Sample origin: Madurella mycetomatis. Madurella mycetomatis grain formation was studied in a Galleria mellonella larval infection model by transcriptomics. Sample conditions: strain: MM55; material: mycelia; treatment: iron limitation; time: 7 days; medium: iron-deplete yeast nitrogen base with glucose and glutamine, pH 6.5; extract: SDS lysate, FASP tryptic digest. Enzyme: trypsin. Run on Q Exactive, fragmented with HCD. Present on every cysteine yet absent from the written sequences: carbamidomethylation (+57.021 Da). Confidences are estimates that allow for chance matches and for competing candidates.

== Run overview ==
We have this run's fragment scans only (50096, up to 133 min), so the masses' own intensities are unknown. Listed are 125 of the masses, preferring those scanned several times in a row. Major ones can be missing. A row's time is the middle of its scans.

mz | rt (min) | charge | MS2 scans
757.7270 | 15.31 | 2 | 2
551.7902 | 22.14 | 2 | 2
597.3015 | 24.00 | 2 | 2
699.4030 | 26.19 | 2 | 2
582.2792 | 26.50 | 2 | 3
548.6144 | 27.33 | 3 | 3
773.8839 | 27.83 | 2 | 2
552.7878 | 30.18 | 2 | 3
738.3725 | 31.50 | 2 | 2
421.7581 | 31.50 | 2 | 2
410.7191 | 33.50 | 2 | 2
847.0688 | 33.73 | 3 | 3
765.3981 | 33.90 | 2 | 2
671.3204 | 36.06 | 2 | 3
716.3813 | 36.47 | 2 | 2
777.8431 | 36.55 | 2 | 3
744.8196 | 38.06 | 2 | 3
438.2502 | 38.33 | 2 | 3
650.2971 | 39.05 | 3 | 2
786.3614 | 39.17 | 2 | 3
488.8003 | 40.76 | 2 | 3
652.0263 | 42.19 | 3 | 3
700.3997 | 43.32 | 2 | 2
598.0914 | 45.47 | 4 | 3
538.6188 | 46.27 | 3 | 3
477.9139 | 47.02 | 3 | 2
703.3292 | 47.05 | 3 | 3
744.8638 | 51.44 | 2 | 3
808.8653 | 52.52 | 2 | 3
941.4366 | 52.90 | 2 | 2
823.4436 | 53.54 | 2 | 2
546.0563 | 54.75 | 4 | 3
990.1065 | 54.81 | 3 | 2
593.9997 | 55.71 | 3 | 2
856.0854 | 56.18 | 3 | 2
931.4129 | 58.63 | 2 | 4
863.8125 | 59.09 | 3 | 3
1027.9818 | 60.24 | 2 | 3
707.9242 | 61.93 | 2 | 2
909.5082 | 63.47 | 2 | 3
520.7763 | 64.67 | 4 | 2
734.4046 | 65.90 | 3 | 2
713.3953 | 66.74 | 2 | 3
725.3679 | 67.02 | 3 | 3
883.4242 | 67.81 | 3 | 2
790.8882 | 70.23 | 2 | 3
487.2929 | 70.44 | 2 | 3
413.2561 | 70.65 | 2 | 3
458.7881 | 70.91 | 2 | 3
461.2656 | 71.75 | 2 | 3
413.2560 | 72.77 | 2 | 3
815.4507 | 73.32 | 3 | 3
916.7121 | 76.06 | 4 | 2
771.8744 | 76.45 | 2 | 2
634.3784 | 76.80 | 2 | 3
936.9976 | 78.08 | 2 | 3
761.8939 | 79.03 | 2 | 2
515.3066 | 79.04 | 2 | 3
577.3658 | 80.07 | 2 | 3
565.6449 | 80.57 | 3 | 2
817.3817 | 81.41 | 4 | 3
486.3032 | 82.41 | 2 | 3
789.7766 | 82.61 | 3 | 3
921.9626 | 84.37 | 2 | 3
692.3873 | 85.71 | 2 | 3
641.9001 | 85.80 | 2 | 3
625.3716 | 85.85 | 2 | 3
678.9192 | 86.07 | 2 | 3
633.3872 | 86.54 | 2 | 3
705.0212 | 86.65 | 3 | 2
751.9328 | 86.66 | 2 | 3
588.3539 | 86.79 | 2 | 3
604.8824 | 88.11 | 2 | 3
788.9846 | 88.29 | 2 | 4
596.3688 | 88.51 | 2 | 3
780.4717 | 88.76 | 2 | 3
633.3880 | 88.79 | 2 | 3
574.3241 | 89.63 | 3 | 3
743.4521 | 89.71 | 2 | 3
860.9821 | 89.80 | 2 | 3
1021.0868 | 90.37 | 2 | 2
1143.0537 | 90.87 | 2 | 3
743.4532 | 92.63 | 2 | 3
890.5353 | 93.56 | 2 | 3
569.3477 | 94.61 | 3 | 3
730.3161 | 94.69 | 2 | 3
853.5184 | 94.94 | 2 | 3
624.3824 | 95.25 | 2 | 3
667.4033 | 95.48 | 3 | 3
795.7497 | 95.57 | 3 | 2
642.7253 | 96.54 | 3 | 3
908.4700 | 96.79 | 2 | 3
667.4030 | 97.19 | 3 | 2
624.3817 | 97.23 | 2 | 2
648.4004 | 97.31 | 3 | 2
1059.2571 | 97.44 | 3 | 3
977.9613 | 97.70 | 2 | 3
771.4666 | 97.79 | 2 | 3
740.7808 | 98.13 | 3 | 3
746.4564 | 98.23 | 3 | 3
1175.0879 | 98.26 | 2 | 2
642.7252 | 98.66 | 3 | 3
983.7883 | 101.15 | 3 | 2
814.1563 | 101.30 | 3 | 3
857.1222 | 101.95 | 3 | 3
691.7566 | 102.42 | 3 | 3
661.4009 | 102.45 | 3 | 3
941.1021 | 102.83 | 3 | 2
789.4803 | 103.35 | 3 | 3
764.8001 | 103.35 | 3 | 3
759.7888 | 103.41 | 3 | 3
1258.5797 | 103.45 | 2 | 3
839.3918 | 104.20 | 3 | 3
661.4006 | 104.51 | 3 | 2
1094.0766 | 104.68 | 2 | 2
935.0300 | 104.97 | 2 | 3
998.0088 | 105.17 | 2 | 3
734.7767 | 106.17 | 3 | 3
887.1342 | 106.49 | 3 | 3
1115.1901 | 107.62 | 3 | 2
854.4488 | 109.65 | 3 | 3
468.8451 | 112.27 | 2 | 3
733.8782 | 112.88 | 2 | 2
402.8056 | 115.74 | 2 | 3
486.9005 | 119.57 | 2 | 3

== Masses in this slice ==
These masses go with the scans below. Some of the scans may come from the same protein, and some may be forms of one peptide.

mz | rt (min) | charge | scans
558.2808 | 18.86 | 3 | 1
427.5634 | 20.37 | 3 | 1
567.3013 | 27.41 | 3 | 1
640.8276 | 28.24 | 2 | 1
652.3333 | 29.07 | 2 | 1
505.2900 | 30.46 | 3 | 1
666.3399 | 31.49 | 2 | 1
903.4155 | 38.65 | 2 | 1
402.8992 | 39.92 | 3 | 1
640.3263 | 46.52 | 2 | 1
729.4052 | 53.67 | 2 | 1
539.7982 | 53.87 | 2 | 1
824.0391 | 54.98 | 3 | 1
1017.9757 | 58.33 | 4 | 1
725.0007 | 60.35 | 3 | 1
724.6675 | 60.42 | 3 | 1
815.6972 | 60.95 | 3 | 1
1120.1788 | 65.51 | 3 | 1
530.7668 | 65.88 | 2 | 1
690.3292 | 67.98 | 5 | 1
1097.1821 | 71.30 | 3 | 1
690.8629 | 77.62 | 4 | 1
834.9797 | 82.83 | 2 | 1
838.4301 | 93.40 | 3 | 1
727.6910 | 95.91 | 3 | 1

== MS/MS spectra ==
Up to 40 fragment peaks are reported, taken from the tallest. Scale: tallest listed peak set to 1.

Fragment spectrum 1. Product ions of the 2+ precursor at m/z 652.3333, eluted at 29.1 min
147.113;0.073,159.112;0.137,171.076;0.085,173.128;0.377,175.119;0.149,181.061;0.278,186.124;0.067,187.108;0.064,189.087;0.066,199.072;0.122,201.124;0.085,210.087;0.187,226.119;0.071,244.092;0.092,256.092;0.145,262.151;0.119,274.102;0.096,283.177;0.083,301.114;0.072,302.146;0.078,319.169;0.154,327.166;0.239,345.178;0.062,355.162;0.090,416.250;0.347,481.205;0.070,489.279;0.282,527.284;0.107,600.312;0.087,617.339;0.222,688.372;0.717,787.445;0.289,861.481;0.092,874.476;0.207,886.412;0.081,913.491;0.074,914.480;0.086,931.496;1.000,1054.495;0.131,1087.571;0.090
Annotated peaks:
ion	m/z
int. SV-28	159.112
int. LS-28	173.128
y1	175.119
int. SV	187.108
a2	189.087
b2-18	199.072
int. LS	201.124
b3-18	256.092
b3	274.102
y3-17	302.146
y3	319.169
b4-18	355.162
y5	489.279
y6-17	600.312
y6	617.339
y7	688.372
y8	787.445
y9	874.476
y10-18	913.491
y10-17	914.480
y10	931.496
y12	1087.571
Rank 1: ESGVGSVAQGLSGR (99%)

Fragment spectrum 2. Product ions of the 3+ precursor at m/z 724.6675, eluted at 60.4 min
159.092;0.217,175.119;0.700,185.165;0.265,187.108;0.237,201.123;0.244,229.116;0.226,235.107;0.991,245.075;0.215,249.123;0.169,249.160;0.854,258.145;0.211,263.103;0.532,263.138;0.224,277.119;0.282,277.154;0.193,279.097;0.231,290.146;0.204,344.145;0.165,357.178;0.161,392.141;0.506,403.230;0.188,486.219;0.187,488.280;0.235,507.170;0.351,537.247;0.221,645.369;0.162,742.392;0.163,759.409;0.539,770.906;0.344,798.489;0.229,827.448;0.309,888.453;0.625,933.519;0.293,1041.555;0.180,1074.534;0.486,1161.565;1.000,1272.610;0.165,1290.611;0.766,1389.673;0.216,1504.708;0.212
Annotated peaks:
ion	m/z
immonium W	159.092
y1	175.119
int. VE-28	201.123
int. VE	229.116
int. DF-28	235.107
int. ED	245.075
int. FE-28	249.123
a2	249.160
int. DF	263.103
int. FE	277.119
b2	277.154
int. YD	279.097
y2	290.146
int. EDV	344.145
y3	403.230
int. DFED	507.170
y5	645.369
y6	759.409
y7	888.453
y8	1074.534
y9	1161.565
y10	1290.611
y11	1389.673
y12	1504.708
Rank 1: IYDFEDVESWENNKLDR (99%)

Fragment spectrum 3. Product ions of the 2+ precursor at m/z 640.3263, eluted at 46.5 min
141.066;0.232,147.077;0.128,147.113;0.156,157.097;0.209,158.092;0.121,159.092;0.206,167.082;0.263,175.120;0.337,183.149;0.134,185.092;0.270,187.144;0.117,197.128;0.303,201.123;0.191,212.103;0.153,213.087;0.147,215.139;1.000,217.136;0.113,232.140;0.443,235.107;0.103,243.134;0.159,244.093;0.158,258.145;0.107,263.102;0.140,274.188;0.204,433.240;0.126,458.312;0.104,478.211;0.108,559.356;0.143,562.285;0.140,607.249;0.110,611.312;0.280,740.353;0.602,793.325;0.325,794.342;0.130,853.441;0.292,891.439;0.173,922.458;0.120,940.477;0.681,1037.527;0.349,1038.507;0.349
Annotated peaks:
ion	m/z
int. PS-28	157.097
y1-17	158.092
int. PS-18	167.082
y1	175.120
int. PS	185.092
int. SI	201.123
a2	215.139
b2	243.134
y5	611.312
y6	740.353
y7	853.441
y8-18	922.458
y8	940.477
y9	1037.527
Rank 1: ELPSIESTTFR (80%)
Likely co-fragmented peptide: GADGALWEMDGR, 2+, precursor 639.28. Ions: y2 232.140, b3 244.093, y4 478.211, y5 607.249, y6 793.325

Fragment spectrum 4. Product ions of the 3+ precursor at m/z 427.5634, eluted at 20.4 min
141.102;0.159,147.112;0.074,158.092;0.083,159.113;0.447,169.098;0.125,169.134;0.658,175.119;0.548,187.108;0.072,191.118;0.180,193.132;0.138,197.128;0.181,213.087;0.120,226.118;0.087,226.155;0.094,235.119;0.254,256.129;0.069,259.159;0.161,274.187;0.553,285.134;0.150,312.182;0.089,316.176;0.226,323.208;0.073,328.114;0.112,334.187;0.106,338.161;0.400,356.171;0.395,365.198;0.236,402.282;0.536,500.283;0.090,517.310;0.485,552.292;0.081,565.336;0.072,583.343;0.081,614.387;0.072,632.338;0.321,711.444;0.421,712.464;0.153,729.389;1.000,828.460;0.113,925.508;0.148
Annotated peaks:
ion	m/z
y1-17	158.092
int. PV-28	169.134
y1	175.119
a2	191.118
y3-17^2	193.132
int. PV	197.128
int. PD	213.087
int. HP	235.119
y4^2	259.159
y2	274.187
int. FH	285.134
int. PDD	328.114
int. HPV	334.187
b3-18	338.161
b3	356.171
y6^2	365.198
y3	402.282
y4-17	500.283
y4	517.310
b5	552.292
y5	632.338
y6	729.389
y7	828.460
y8	925.508
Rank 1: AFHPVPDDKVR (99%)

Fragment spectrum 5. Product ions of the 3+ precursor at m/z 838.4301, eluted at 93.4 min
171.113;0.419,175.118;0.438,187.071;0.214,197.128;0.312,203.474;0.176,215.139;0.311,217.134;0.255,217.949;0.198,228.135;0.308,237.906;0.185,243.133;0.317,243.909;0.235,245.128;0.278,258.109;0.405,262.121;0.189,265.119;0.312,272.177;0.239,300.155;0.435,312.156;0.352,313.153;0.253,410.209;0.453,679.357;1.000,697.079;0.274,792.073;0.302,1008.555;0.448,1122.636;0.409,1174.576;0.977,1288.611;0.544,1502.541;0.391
Annotated peaks:
ion	m/z
b2	171.113
y1	175.118
b3	300.155
y5	679.357
y9	1174.576
y10	1288.611
Rank 1: LGELESILQELNPNFHPYPFR (90%)

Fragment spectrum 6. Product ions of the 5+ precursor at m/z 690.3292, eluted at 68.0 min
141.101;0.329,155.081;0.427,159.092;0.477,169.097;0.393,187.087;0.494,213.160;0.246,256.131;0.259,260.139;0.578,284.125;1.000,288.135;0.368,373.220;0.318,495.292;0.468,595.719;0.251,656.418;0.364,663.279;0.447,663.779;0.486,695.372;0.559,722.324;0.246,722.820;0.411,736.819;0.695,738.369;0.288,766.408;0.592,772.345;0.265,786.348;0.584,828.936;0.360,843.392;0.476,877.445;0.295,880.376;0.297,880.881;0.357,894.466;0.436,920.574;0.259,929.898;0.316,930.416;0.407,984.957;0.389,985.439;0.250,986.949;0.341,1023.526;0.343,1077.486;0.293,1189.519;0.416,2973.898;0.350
Annotated peaks:
ion	m/z
immonium W	159.092
a2	260.139
int. PGE	284.125
b2	288.135
y4	495.292
y6	695.372
y7	766.408
y8-17	877.445
b13^2	880.376
b13^2+i	880.881
y8	894.466
Rank 1: TWEDYDRFFSQHFVIPGEPAEQAAEGYKK at M+2 (85%)

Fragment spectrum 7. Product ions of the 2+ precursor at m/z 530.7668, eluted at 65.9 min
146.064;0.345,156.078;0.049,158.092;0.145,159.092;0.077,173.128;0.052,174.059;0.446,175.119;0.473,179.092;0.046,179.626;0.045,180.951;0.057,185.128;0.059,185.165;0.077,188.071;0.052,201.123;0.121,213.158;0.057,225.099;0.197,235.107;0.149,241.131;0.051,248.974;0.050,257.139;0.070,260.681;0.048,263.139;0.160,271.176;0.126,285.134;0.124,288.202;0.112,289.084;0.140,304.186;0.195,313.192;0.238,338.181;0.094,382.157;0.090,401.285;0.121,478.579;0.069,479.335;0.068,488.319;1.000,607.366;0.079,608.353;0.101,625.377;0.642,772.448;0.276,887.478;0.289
Annotated peaks:
ion	m/z
a1	146.064
y1-17	158.092
int. SL-28	173.128
b1	174.059
y1	175.119
int. SL	201.123
int. HS	225.099
int. FH-28	257.139
y2-17	271.176
int. FH	285.134
y2	288.202
b2	289.084
y5-18^2	304.186
y5^2	313.192
int. HSL	338.181
y3	401.285
y4	488.319
y5-18	607.366
y5-17	608.353
y5	625.377
y6	772.448
y7	887.478
Rank 1: (+42.01)-MDFHSLLR (99%)

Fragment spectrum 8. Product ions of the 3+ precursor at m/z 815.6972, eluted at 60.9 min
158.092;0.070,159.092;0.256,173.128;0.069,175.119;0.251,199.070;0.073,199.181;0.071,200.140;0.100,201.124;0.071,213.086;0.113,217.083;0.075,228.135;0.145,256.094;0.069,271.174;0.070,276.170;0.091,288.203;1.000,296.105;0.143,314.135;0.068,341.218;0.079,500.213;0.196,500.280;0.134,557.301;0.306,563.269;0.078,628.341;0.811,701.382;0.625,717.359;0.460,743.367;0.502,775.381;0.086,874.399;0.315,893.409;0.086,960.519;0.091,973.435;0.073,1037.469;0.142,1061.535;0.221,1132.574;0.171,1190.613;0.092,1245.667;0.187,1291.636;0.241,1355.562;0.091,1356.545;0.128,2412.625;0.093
Annotated peaks:
ion	m/z
y1-17	158.092
immonium W	159.092
int. TV-28	173.128
y1	175.119
int. DT-18	199.070
int. TV	201.124
int. DP	213.086
int. DT	217.083
y2-17	271.174
b2	276.170
y2	288.203
int. DPT	314.135
int. DPTW	500.213
y4	500.280
y5	557.301
y6	628.341
y7	743.367
b6	775.381
y8	874.399
b8-18	973.435
y9	1037.469
y12	1355.562
Rank 1: FKDPTWDTVSACYMDAGPDLR (99%)

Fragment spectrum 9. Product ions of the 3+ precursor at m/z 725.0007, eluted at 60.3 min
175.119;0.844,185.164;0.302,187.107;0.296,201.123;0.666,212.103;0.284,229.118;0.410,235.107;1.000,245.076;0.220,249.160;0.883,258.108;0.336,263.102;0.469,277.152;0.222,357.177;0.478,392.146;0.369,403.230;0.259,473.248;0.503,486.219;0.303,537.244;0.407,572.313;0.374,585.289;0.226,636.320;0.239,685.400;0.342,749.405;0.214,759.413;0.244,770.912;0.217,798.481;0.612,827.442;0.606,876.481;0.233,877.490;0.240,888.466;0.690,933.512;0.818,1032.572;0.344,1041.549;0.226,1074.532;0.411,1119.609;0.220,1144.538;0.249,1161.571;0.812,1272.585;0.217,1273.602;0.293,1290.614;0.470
Annotated peaks:
ion	m/z
y1	175.119
a2	249.160
b2	277.152
int. DFE	392.146
y3	403.230
y6	759.413
y7	888.466
y8	1074.532
y9-17	1144.538
y9	1161.571
y10-18	1272.585
y10-17	1273.602
y10	1290.614
Rank 1: IYDFEDVESWENNKLDR at M+1 (99%)

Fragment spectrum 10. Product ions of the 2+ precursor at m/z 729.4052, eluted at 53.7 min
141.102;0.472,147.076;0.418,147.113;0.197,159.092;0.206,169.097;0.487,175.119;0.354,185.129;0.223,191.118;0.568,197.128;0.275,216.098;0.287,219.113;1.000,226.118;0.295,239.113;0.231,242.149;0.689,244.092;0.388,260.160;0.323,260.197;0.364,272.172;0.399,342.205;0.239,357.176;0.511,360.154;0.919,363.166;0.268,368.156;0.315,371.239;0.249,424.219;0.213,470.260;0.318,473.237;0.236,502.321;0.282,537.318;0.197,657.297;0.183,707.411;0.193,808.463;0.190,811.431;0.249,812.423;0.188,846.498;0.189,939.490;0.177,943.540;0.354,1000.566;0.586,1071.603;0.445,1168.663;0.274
Annotated peaks:
ion	m/z
y1	147.113
a2	191.118
b2	219.113
int. PAG	226.118
y2	260.197
int. VLE	342.205
y4	502.321
y8	846.498
y9	943.540
y10	1000.566
y11	1071.603
y12	1168.663
Rank 1: FAAPAGPGTSVLELK (99%)

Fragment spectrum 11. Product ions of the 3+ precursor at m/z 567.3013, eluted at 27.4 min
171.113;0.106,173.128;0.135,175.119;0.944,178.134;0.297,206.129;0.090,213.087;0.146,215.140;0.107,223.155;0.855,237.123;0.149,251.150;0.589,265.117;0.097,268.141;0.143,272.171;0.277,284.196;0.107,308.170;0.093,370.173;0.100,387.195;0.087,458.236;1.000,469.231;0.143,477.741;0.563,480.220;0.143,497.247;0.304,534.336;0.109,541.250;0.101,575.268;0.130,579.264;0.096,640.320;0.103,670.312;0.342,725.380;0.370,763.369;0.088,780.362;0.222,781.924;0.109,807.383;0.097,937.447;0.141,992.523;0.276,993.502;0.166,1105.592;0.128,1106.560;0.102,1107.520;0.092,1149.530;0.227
Annotated peaks:
ion	m/z
int. LG	171.113
y1	175.119
int. PD	213.087
a2	223.155
b2	251.150
int. LGL	284.196
b3	308.170
y3-17	370.173
y3	387.195
y4	458.236
y8-17^2	469.231
y8^2	477.741
int. PDQR	497.247
b5	534.336
y10-17^2	575.268
y11^2	640.320
y6	670.312
y13^2	725.380
y14^2	781.924
y8-17	937.447
y10-17	1149.530
Rank 1: HLGLLPDQRPDAPDR (99%)

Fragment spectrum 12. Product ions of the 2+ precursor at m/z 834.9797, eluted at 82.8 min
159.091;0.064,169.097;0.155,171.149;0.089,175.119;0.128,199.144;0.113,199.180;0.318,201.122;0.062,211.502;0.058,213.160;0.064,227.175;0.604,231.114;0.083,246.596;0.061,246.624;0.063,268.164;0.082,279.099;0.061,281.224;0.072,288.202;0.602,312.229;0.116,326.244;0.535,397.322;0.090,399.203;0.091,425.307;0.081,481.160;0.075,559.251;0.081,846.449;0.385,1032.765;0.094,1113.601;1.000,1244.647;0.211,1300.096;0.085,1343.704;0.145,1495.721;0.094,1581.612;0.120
Annotated peaks:
ion	m/z
int. PA	169.097
int. VV-28	171.149
y1	175.119
int. VV	199.144
a2	199.180
int. IV	213.160
b2	227.175
int. VM	231.114
int. PAV	268.164
y2	288.202
int. IVV	312.229
b3	326.244
b4	425.307
int. PAFAGD	559.251
y8	846.449
y11	1113.601
y12	1244.647
y13	1343.704
Rank 1: IIVVMPAVPAFAGDLR (90%)

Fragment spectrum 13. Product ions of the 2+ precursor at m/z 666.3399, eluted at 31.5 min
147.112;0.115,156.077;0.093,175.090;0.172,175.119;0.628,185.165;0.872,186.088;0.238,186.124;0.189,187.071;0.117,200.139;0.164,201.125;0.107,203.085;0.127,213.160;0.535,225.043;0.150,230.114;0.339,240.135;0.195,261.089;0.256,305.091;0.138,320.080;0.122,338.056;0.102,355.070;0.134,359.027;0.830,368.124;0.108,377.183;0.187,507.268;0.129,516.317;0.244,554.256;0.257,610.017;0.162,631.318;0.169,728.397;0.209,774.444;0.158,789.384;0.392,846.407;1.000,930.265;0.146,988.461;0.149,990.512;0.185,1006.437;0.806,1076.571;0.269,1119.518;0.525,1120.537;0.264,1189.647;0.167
Annotated peaks:
ion	m/z
y1	175.119
a2	185.165
int. AN	186.088
b2	213.160
int. CGS	305.091
y5	631.318
y7	789.384
y8	846.407
y9	1006.437
y10	1119.518
Rank 1: LVICGSANLNDR (99%)

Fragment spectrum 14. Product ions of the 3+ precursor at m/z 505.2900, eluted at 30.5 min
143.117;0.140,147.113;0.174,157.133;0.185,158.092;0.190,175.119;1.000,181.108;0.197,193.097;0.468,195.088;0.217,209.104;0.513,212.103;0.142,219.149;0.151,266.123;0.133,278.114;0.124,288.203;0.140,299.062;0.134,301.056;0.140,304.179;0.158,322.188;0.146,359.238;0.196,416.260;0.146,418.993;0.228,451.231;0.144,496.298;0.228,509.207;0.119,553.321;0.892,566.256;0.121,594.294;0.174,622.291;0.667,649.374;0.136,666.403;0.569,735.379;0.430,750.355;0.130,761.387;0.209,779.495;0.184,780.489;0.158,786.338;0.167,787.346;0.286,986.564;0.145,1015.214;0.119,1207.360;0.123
Annotated peaks:
ion	m/z
y1-17	158.092
y1	175.119
a2	181.108
int. GH	195.088
b2	209.104
int. GHA	266.123
y2	288.203
b3-18	304.179
b3	322.188
y3	359.238
b4	451.231
y4	496.298
y5	553.321
b7	622.291
y6-17	649.374
y6	666.403
b8	735.379
y7	779.495
Rank 1: HAIEGGGILIGHALR (99%)

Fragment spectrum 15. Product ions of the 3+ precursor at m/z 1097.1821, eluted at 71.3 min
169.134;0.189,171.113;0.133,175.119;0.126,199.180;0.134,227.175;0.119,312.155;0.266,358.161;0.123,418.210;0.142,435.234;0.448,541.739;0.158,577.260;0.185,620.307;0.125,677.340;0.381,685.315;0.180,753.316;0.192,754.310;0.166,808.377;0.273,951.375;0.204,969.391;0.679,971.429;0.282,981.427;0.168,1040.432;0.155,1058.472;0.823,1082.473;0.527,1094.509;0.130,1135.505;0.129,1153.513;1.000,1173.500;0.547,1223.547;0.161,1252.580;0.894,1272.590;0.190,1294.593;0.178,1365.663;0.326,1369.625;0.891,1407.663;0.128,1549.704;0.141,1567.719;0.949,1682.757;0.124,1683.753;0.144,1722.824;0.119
Annotated peaks:
ion	m/z
int. LG	171.113
y1	175.119
int. II-28	199.180
int. II	227.175
b3-17	312.155
int. IED	358.161
y3-17	418.210
y3	435.234
b10^2	541.739
b11^2	577.260
y6	677.340
y12^2	685.315
b7	753.316
y7	808.377
b9-18	951.375
b9	969.391
y9	1058.472
b10	1082.473
b11-18	1135.505
b11	1153.513
y10	1173.500
b12	1252.580
b13	1365.663
y12	1369.625
y14-18	1549.704
y14	1567.719
y15	1682.757
y15+i	1683.753
b16	1722.824
Rank 1: SQLGDHDSEIAVIIEDPTPVDSYMGGQPYR (99%)

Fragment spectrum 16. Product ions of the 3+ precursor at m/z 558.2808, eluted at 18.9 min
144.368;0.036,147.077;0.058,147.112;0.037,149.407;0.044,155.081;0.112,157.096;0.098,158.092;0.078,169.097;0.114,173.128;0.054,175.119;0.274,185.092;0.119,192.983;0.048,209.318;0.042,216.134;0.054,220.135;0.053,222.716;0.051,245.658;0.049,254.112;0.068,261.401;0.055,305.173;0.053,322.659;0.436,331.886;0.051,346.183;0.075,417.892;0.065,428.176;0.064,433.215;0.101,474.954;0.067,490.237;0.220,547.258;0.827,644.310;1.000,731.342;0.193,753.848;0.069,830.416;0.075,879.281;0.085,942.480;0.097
Annotated peaks:
ion	m/z
int. PG	155.081
b3^2	157.096
y1-17	158.092
int. PA	169.097
y1	175.119
int. PS	185.092
b2	216.134
y8^2	322.659
y4	346.183
y5	433.215
y6	490.237
y7	547.258
y8	644.310
y9	731.342
b10	942.480
Rank 1: SKPAPSSSSLSPGGSGGGR (99%)

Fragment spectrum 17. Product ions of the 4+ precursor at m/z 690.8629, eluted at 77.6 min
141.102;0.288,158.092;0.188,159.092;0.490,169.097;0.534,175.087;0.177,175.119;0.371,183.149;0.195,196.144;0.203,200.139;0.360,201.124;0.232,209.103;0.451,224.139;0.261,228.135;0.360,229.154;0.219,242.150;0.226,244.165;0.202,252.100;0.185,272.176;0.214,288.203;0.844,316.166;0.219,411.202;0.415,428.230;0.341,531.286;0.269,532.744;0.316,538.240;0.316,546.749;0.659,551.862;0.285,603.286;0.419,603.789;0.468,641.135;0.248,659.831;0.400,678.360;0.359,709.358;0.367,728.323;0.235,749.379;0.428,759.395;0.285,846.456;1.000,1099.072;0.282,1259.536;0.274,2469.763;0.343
Compared with scan 12, this peptide measures about 1091.48 Da heavier. Shared peaks include scan 12's y1, y2 and y8.
Annotated peaks:
ion	m/z
int. PA-28	141.102
y1-17	158.092
int. PA	169.097
y1	175.119
int. LN-28	200.139
b2	209.103
int. LN	228.135
int. QL	242.150
y2	288.203
int. PAF	316.166
y5	531.286
b9-17^2	538.240
b9^2	546.749
b10^2	603.286
b10^2+i	603.789
b11^2	659.831
y6	678.360
b12^2	709.358
y7	749.379
y8	846.456
y20^2	1099.072
Rank 1: AHQLNEDFHIIVVMPAVPAFAGDLR (99%)

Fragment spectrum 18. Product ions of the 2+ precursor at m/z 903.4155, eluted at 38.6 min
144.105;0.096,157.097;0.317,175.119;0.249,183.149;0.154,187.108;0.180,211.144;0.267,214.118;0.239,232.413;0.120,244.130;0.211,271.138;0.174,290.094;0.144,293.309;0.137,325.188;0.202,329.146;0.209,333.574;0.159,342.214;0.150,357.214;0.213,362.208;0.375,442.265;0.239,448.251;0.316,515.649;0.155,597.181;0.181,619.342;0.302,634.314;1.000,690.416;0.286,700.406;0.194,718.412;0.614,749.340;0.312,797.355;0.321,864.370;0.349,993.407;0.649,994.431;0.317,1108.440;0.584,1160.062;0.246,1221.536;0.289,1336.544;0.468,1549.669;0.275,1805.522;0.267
Annotated peaks:
ion	m/z
b2	157.097
y1	175.119
int. VGG	214.118
int. GGVD	329.146
y4	448.251
y6	634.314
y7	749.340
y8	864.370
y9	993.407
y10	1108.440
y11	1221.536
y12	1336.544
y15	1549.669
Rank 1: GVVGGVDLDEDDGEATTR at M+1 (99%)

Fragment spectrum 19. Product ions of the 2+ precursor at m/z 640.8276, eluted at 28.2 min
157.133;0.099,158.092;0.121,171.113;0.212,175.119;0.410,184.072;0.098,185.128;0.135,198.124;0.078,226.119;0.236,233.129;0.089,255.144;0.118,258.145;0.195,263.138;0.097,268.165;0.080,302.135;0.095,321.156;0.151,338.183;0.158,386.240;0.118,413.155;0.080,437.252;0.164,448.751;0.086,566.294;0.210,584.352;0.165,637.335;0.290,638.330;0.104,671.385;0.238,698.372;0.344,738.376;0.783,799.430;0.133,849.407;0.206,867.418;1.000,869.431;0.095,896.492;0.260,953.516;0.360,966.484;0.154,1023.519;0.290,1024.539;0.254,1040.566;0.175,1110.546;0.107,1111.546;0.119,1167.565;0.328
Annotated peaks:
ion	m/z
y1-17	158.092
b2	171.113
y1	175.119
b3	258.145
int. VY	263.138
int. ETA	302.135
y2-17	321.156
y2	338.183
y3	437.252
y4	566.294
y5	637.335
y6	738.376
y7-18	849.407
y7	867.418
y8	966.484
y9	1023.519
y10	1110.546
y10+i	1111.546
y11	1167.565
Rank 1: LGSGVETAEVYR (99%)
Likely co-fragmented peptide: SGLAGPQSGPAALR, 2+, precursor 641.35. Ions: y6 584.352, y7 671.385, y9 896.492, y10 953.516

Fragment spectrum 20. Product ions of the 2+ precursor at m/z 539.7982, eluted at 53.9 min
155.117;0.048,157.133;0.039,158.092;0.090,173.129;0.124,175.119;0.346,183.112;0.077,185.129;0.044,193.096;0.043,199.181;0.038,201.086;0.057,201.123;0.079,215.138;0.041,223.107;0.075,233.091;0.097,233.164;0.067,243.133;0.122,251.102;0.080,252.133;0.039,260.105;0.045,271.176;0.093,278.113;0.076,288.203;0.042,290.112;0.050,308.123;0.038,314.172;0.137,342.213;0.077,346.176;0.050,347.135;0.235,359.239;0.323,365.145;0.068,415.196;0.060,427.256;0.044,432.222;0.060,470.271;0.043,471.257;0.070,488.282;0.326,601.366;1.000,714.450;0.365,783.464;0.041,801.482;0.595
Annotated peaks:
ion	m/z
int. AL-28	157.133
y1-17	158.092
int. SI-28	173.129
y1	175.119
int. SI-18	183.112
int. AL	185.129
int. EA	201.086
int. SI	201.123
int. IE-28	215.138
int. YS-28	223.107
int. YS-18	233.091
int. IE	243.133
int. YS	251.102
b3-18	260.105
y2-17	271.176
b3	278.113
y2	288.203
int. GYS-18	290.112
int. GYS	308.123
int. IEA	314.172
y3-17	342.213
b4-18	347.135
y3	359.239
b4	365.145
int. IIEA	427.256
y4-18	470.271
y4-17	471.257
y4	488.282
y5	601.366
y6	714.450
y7-18	783.464
y7	801.482
Rank 1: GGYSIIEALR (99%)

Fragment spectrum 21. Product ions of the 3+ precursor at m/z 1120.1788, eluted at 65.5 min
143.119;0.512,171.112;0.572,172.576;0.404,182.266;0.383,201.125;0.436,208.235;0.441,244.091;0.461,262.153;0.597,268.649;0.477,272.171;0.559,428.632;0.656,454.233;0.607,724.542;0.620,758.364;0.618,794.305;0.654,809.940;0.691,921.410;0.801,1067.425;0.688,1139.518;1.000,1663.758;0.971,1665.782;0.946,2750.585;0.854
Annotated peaks:
ion	m/z
a2	143.119
b2	171.112
y2	272.171
y6	758.364
y7	921.410
y9	1139.518
y14	1663.758
Rank 1: AVTPGSGAYMSEADINEPDIQAAFYGEHYPR at M+2 (60%)

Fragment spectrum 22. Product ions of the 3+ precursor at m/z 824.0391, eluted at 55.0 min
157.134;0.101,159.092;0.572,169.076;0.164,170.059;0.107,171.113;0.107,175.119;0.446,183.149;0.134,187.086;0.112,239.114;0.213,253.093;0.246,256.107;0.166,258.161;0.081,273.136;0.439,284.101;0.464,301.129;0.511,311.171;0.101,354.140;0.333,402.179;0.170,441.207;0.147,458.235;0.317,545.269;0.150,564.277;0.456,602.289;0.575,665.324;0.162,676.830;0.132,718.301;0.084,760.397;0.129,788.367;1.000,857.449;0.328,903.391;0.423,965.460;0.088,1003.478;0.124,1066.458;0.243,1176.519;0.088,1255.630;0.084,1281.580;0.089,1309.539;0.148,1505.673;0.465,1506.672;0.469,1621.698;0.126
Annotated peaks:
ion	m/z
immonium W	159.092
y1	175.119
int. TH	239.114
int. HD	253.093
y5^2	273.136
b2-17	284.101
b2	301.129
int. PVN	311.171
int. THD	354.140
b3	402.179
y4-17	441.207
y4	458.235
y5	545.269
int. PITHD	564.277
y6	602.289
int. PVNEYD	718.301
y7	788.367
y8	903.391
b8	965.460
y9	1066.458
y11	1309.539
y13	1505.673
y13+i	1506.672
Rank 1: NWTPITHDPVNEYDWGSPADR (99%)

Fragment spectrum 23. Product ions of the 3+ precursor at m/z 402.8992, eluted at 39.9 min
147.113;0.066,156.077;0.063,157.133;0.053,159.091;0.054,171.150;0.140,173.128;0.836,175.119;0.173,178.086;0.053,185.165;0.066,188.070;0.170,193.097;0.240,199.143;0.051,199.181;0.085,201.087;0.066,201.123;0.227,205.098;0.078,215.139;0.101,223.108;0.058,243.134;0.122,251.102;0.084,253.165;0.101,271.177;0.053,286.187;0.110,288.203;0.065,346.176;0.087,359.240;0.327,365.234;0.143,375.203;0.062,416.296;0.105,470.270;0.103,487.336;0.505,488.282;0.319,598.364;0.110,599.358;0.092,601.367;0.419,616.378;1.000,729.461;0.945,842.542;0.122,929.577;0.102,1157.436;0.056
Relative to scan 20, this peptide measures about 128.09 Da heavier. Shifted by that mass: that scan's y2 to 416.296 (y3 here), y3 to 487.336 (y4 here), y4 to 616.378 (y5 here), y5 to 729.461 (y6 here), y6 to 842.542 (y7 here).
Annotated peaks:
ion	m/z
y1	147.113
int. SI-28	173.128
int. EA	201.087
int. SI	201.123
int. IE-28	215.139
int. YS-28	223.108
int. IE	243.134
int. YS	251.102
y2-17	286.187
y6^2	365.234
y3	416.296
int. EALR	470.270
y4	487.336
y5-18	598.364
y5	616.378
y6	729.461
y7	842.542
y8	929.577
Rank 1: GGYSIIEALRK (99%)

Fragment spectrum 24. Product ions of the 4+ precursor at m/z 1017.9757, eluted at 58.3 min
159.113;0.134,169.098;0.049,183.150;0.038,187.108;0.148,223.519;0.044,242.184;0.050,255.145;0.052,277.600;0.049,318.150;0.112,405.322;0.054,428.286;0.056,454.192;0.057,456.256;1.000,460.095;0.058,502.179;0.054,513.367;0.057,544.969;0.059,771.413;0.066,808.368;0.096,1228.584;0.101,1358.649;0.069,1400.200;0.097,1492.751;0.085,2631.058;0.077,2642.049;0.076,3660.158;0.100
Annotated peaks: no ion series assigned
Rank 1: no confident match

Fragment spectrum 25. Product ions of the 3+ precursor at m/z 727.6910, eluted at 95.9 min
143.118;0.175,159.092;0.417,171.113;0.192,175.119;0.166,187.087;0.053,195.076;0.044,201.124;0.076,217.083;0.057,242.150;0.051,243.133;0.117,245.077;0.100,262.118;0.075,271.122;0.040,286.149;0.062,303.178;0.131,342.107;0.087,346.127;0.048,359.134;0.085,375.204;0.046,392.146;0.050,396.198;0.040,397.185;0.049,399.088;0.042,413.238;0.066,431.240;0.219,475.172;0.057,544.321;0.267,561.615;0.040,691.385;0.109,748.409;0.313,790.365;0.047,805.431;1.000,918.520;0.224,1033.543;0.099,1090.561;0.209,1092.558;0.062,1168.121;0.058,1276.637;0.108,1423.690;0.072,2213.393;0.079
Annotated peaks:
ion	m/z
a2	143.118
immonium W	159.092
b2	171.113
y1	175.119
int. TD	217.083
int. LQ	242.150
int. LE	243.133
int. DE	245.077
int. GGF	262.118
y2-17	286.149
y2	303.178
int. ETD	346.127
int. WGD	359.134
int. LGGF	375.204
int. DEF	392.146
b4	413.238
y3	431.240
y4	544.321
y5	691.385
y6	748.409
y7	805.431
y8	918.520
y9	1033.543
y10	1090.561
y11	1276.637
Rank 1: AVLETDEFWGDLGGFLQQR (99%)

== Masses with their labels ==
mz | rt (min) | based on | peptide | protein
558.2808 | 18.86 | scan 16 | SKPAPSSSSLSPGGSGGGR | Ubiquitin-like domain-containing protein (A0A175WE98)
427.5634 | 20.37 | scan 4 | AFHPVPDDKVR | Phospholipase (A0A175VY89)
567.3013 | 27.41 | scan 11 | HLGLLPDQRPDAPDR | Phospholipase (A0A175VY89)
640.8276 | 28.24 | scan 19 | LGSGVETAEVYR | Bifunctional solanapyrone synthase (A0A175WCL1)
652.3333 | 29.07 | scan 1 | ESGVGSVAQGLSGR | Ubiquitin-like domain-containing protein (A0A175WE98)
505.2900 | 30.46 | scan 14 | HAIEGGGILIGHALR | Bifunctional solanapyrone synthase (A0A175WCL1)
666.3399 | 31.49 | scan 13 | LVICGSANLNDR | Phospholipase (A0A175VY89)
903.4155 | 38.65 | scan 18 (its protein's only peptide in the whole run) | GVVGGVDLDEDDGEATTR at M+1 | Cytochrome c oxidase assembly factor 1 (A0A175WC38) (rests on one peptide)
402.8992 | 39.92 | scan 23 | GGYSIIEALRK | Phospholipase (A0A175VY89)
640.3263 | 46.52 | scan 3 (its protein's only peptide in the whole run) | ELPSIESTTFR (uncertain) | Cytochrome c oxidase assembly factor 1 (A0A175WC38), if the peptide is right (rests on one peptide)
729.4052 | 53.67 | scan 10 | FAAPAGPGTSVLELK | Ubiquitin-like domain-containing protein (A0A175WE98)
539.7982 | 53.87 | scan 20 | GGYSIIEALR | Phospholipase (A0A175VY89)
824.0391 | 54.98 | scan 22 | NWTPITHDPVNEYDWGSPADR | Phospholipase (A0A175VY89)
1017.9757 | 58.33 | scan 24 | no label | -
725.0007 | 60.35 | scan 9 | IYDFEDVESWENNKLDR at M+1 | Phospholipase (A0A175VY89)
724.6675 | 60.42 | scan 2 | IYDFEDVESWENNKLDR | Phospholipase (A0A175VY89)
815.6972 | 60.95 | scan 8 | FKDPTWDTVSACYMDAGPDLR | Phospholipase (A0A175VY89)
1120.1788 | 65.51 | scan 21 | AVTPGSGAYMSEADINEPDIQAAFYGEHYPR at M+2 (uncertain) | Bifunctional solanapyrone synthase (A0A175WCL1), if the peptide is right
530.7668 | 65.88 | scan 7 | (+42.01)-MDFHSLLR | Phospholipase (A0A175VY89)
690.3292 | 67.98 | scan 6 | TWEDYDRFFSQHFVIPGEPAEQAAEGYKK at M+2 | Phospholipase (A0A175VY89)
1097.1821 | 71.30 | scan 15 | SQLGDHDSEIAVIIEDPTPVDSYMGGQPYR | Phospholipase (A0A175VY89)
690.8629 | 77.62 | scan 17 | AHQLNEDFHIIVVMPAVPAFAGDLR | Phospholipase (A0A175VY89)
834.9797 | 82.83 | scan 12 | IIVVMPAVPAFAGDLR | Phospholipase (A0A175VY89)
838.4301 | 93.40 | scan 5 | LGELESILQELNPNFHPYPFR | Uncharacterized protein (J3JRF3)
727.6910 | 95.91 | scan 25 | AVLETDEFWGDLGGFLQQR | Ubiquitin-like domain-containing protein (A0A175WE98)

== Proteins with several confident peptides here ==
- Scans 1, 10, 16 and 25: 4 peptides of Ubiquitin-like domain-containing protein (MMYC01_201387, A0A175WE98). These scans cover residues 51-69, 102-116 and 189-221 of its 242 residues.
- Scans 2, 4, 6, 7, 8, 9, 11, 12, 13, 15, 17, 20, 22 and 23: 13 peptides of Phospholipase (MMYC01_206256, A0A175VY89). These scans cover residues 1-8, 254-270, 460-484, 505-515, 588-608, 641-682, 698-733 and 761-800 of its 861 residues.
- Scans 14 and 19: 2 peptides of Bifunctional solanapyrone synthase (MMYC01_202646, A0A175WCL1). These scans cover residues 241-252 and 487-501 of its 632 residues. Scan 21 may belong here too.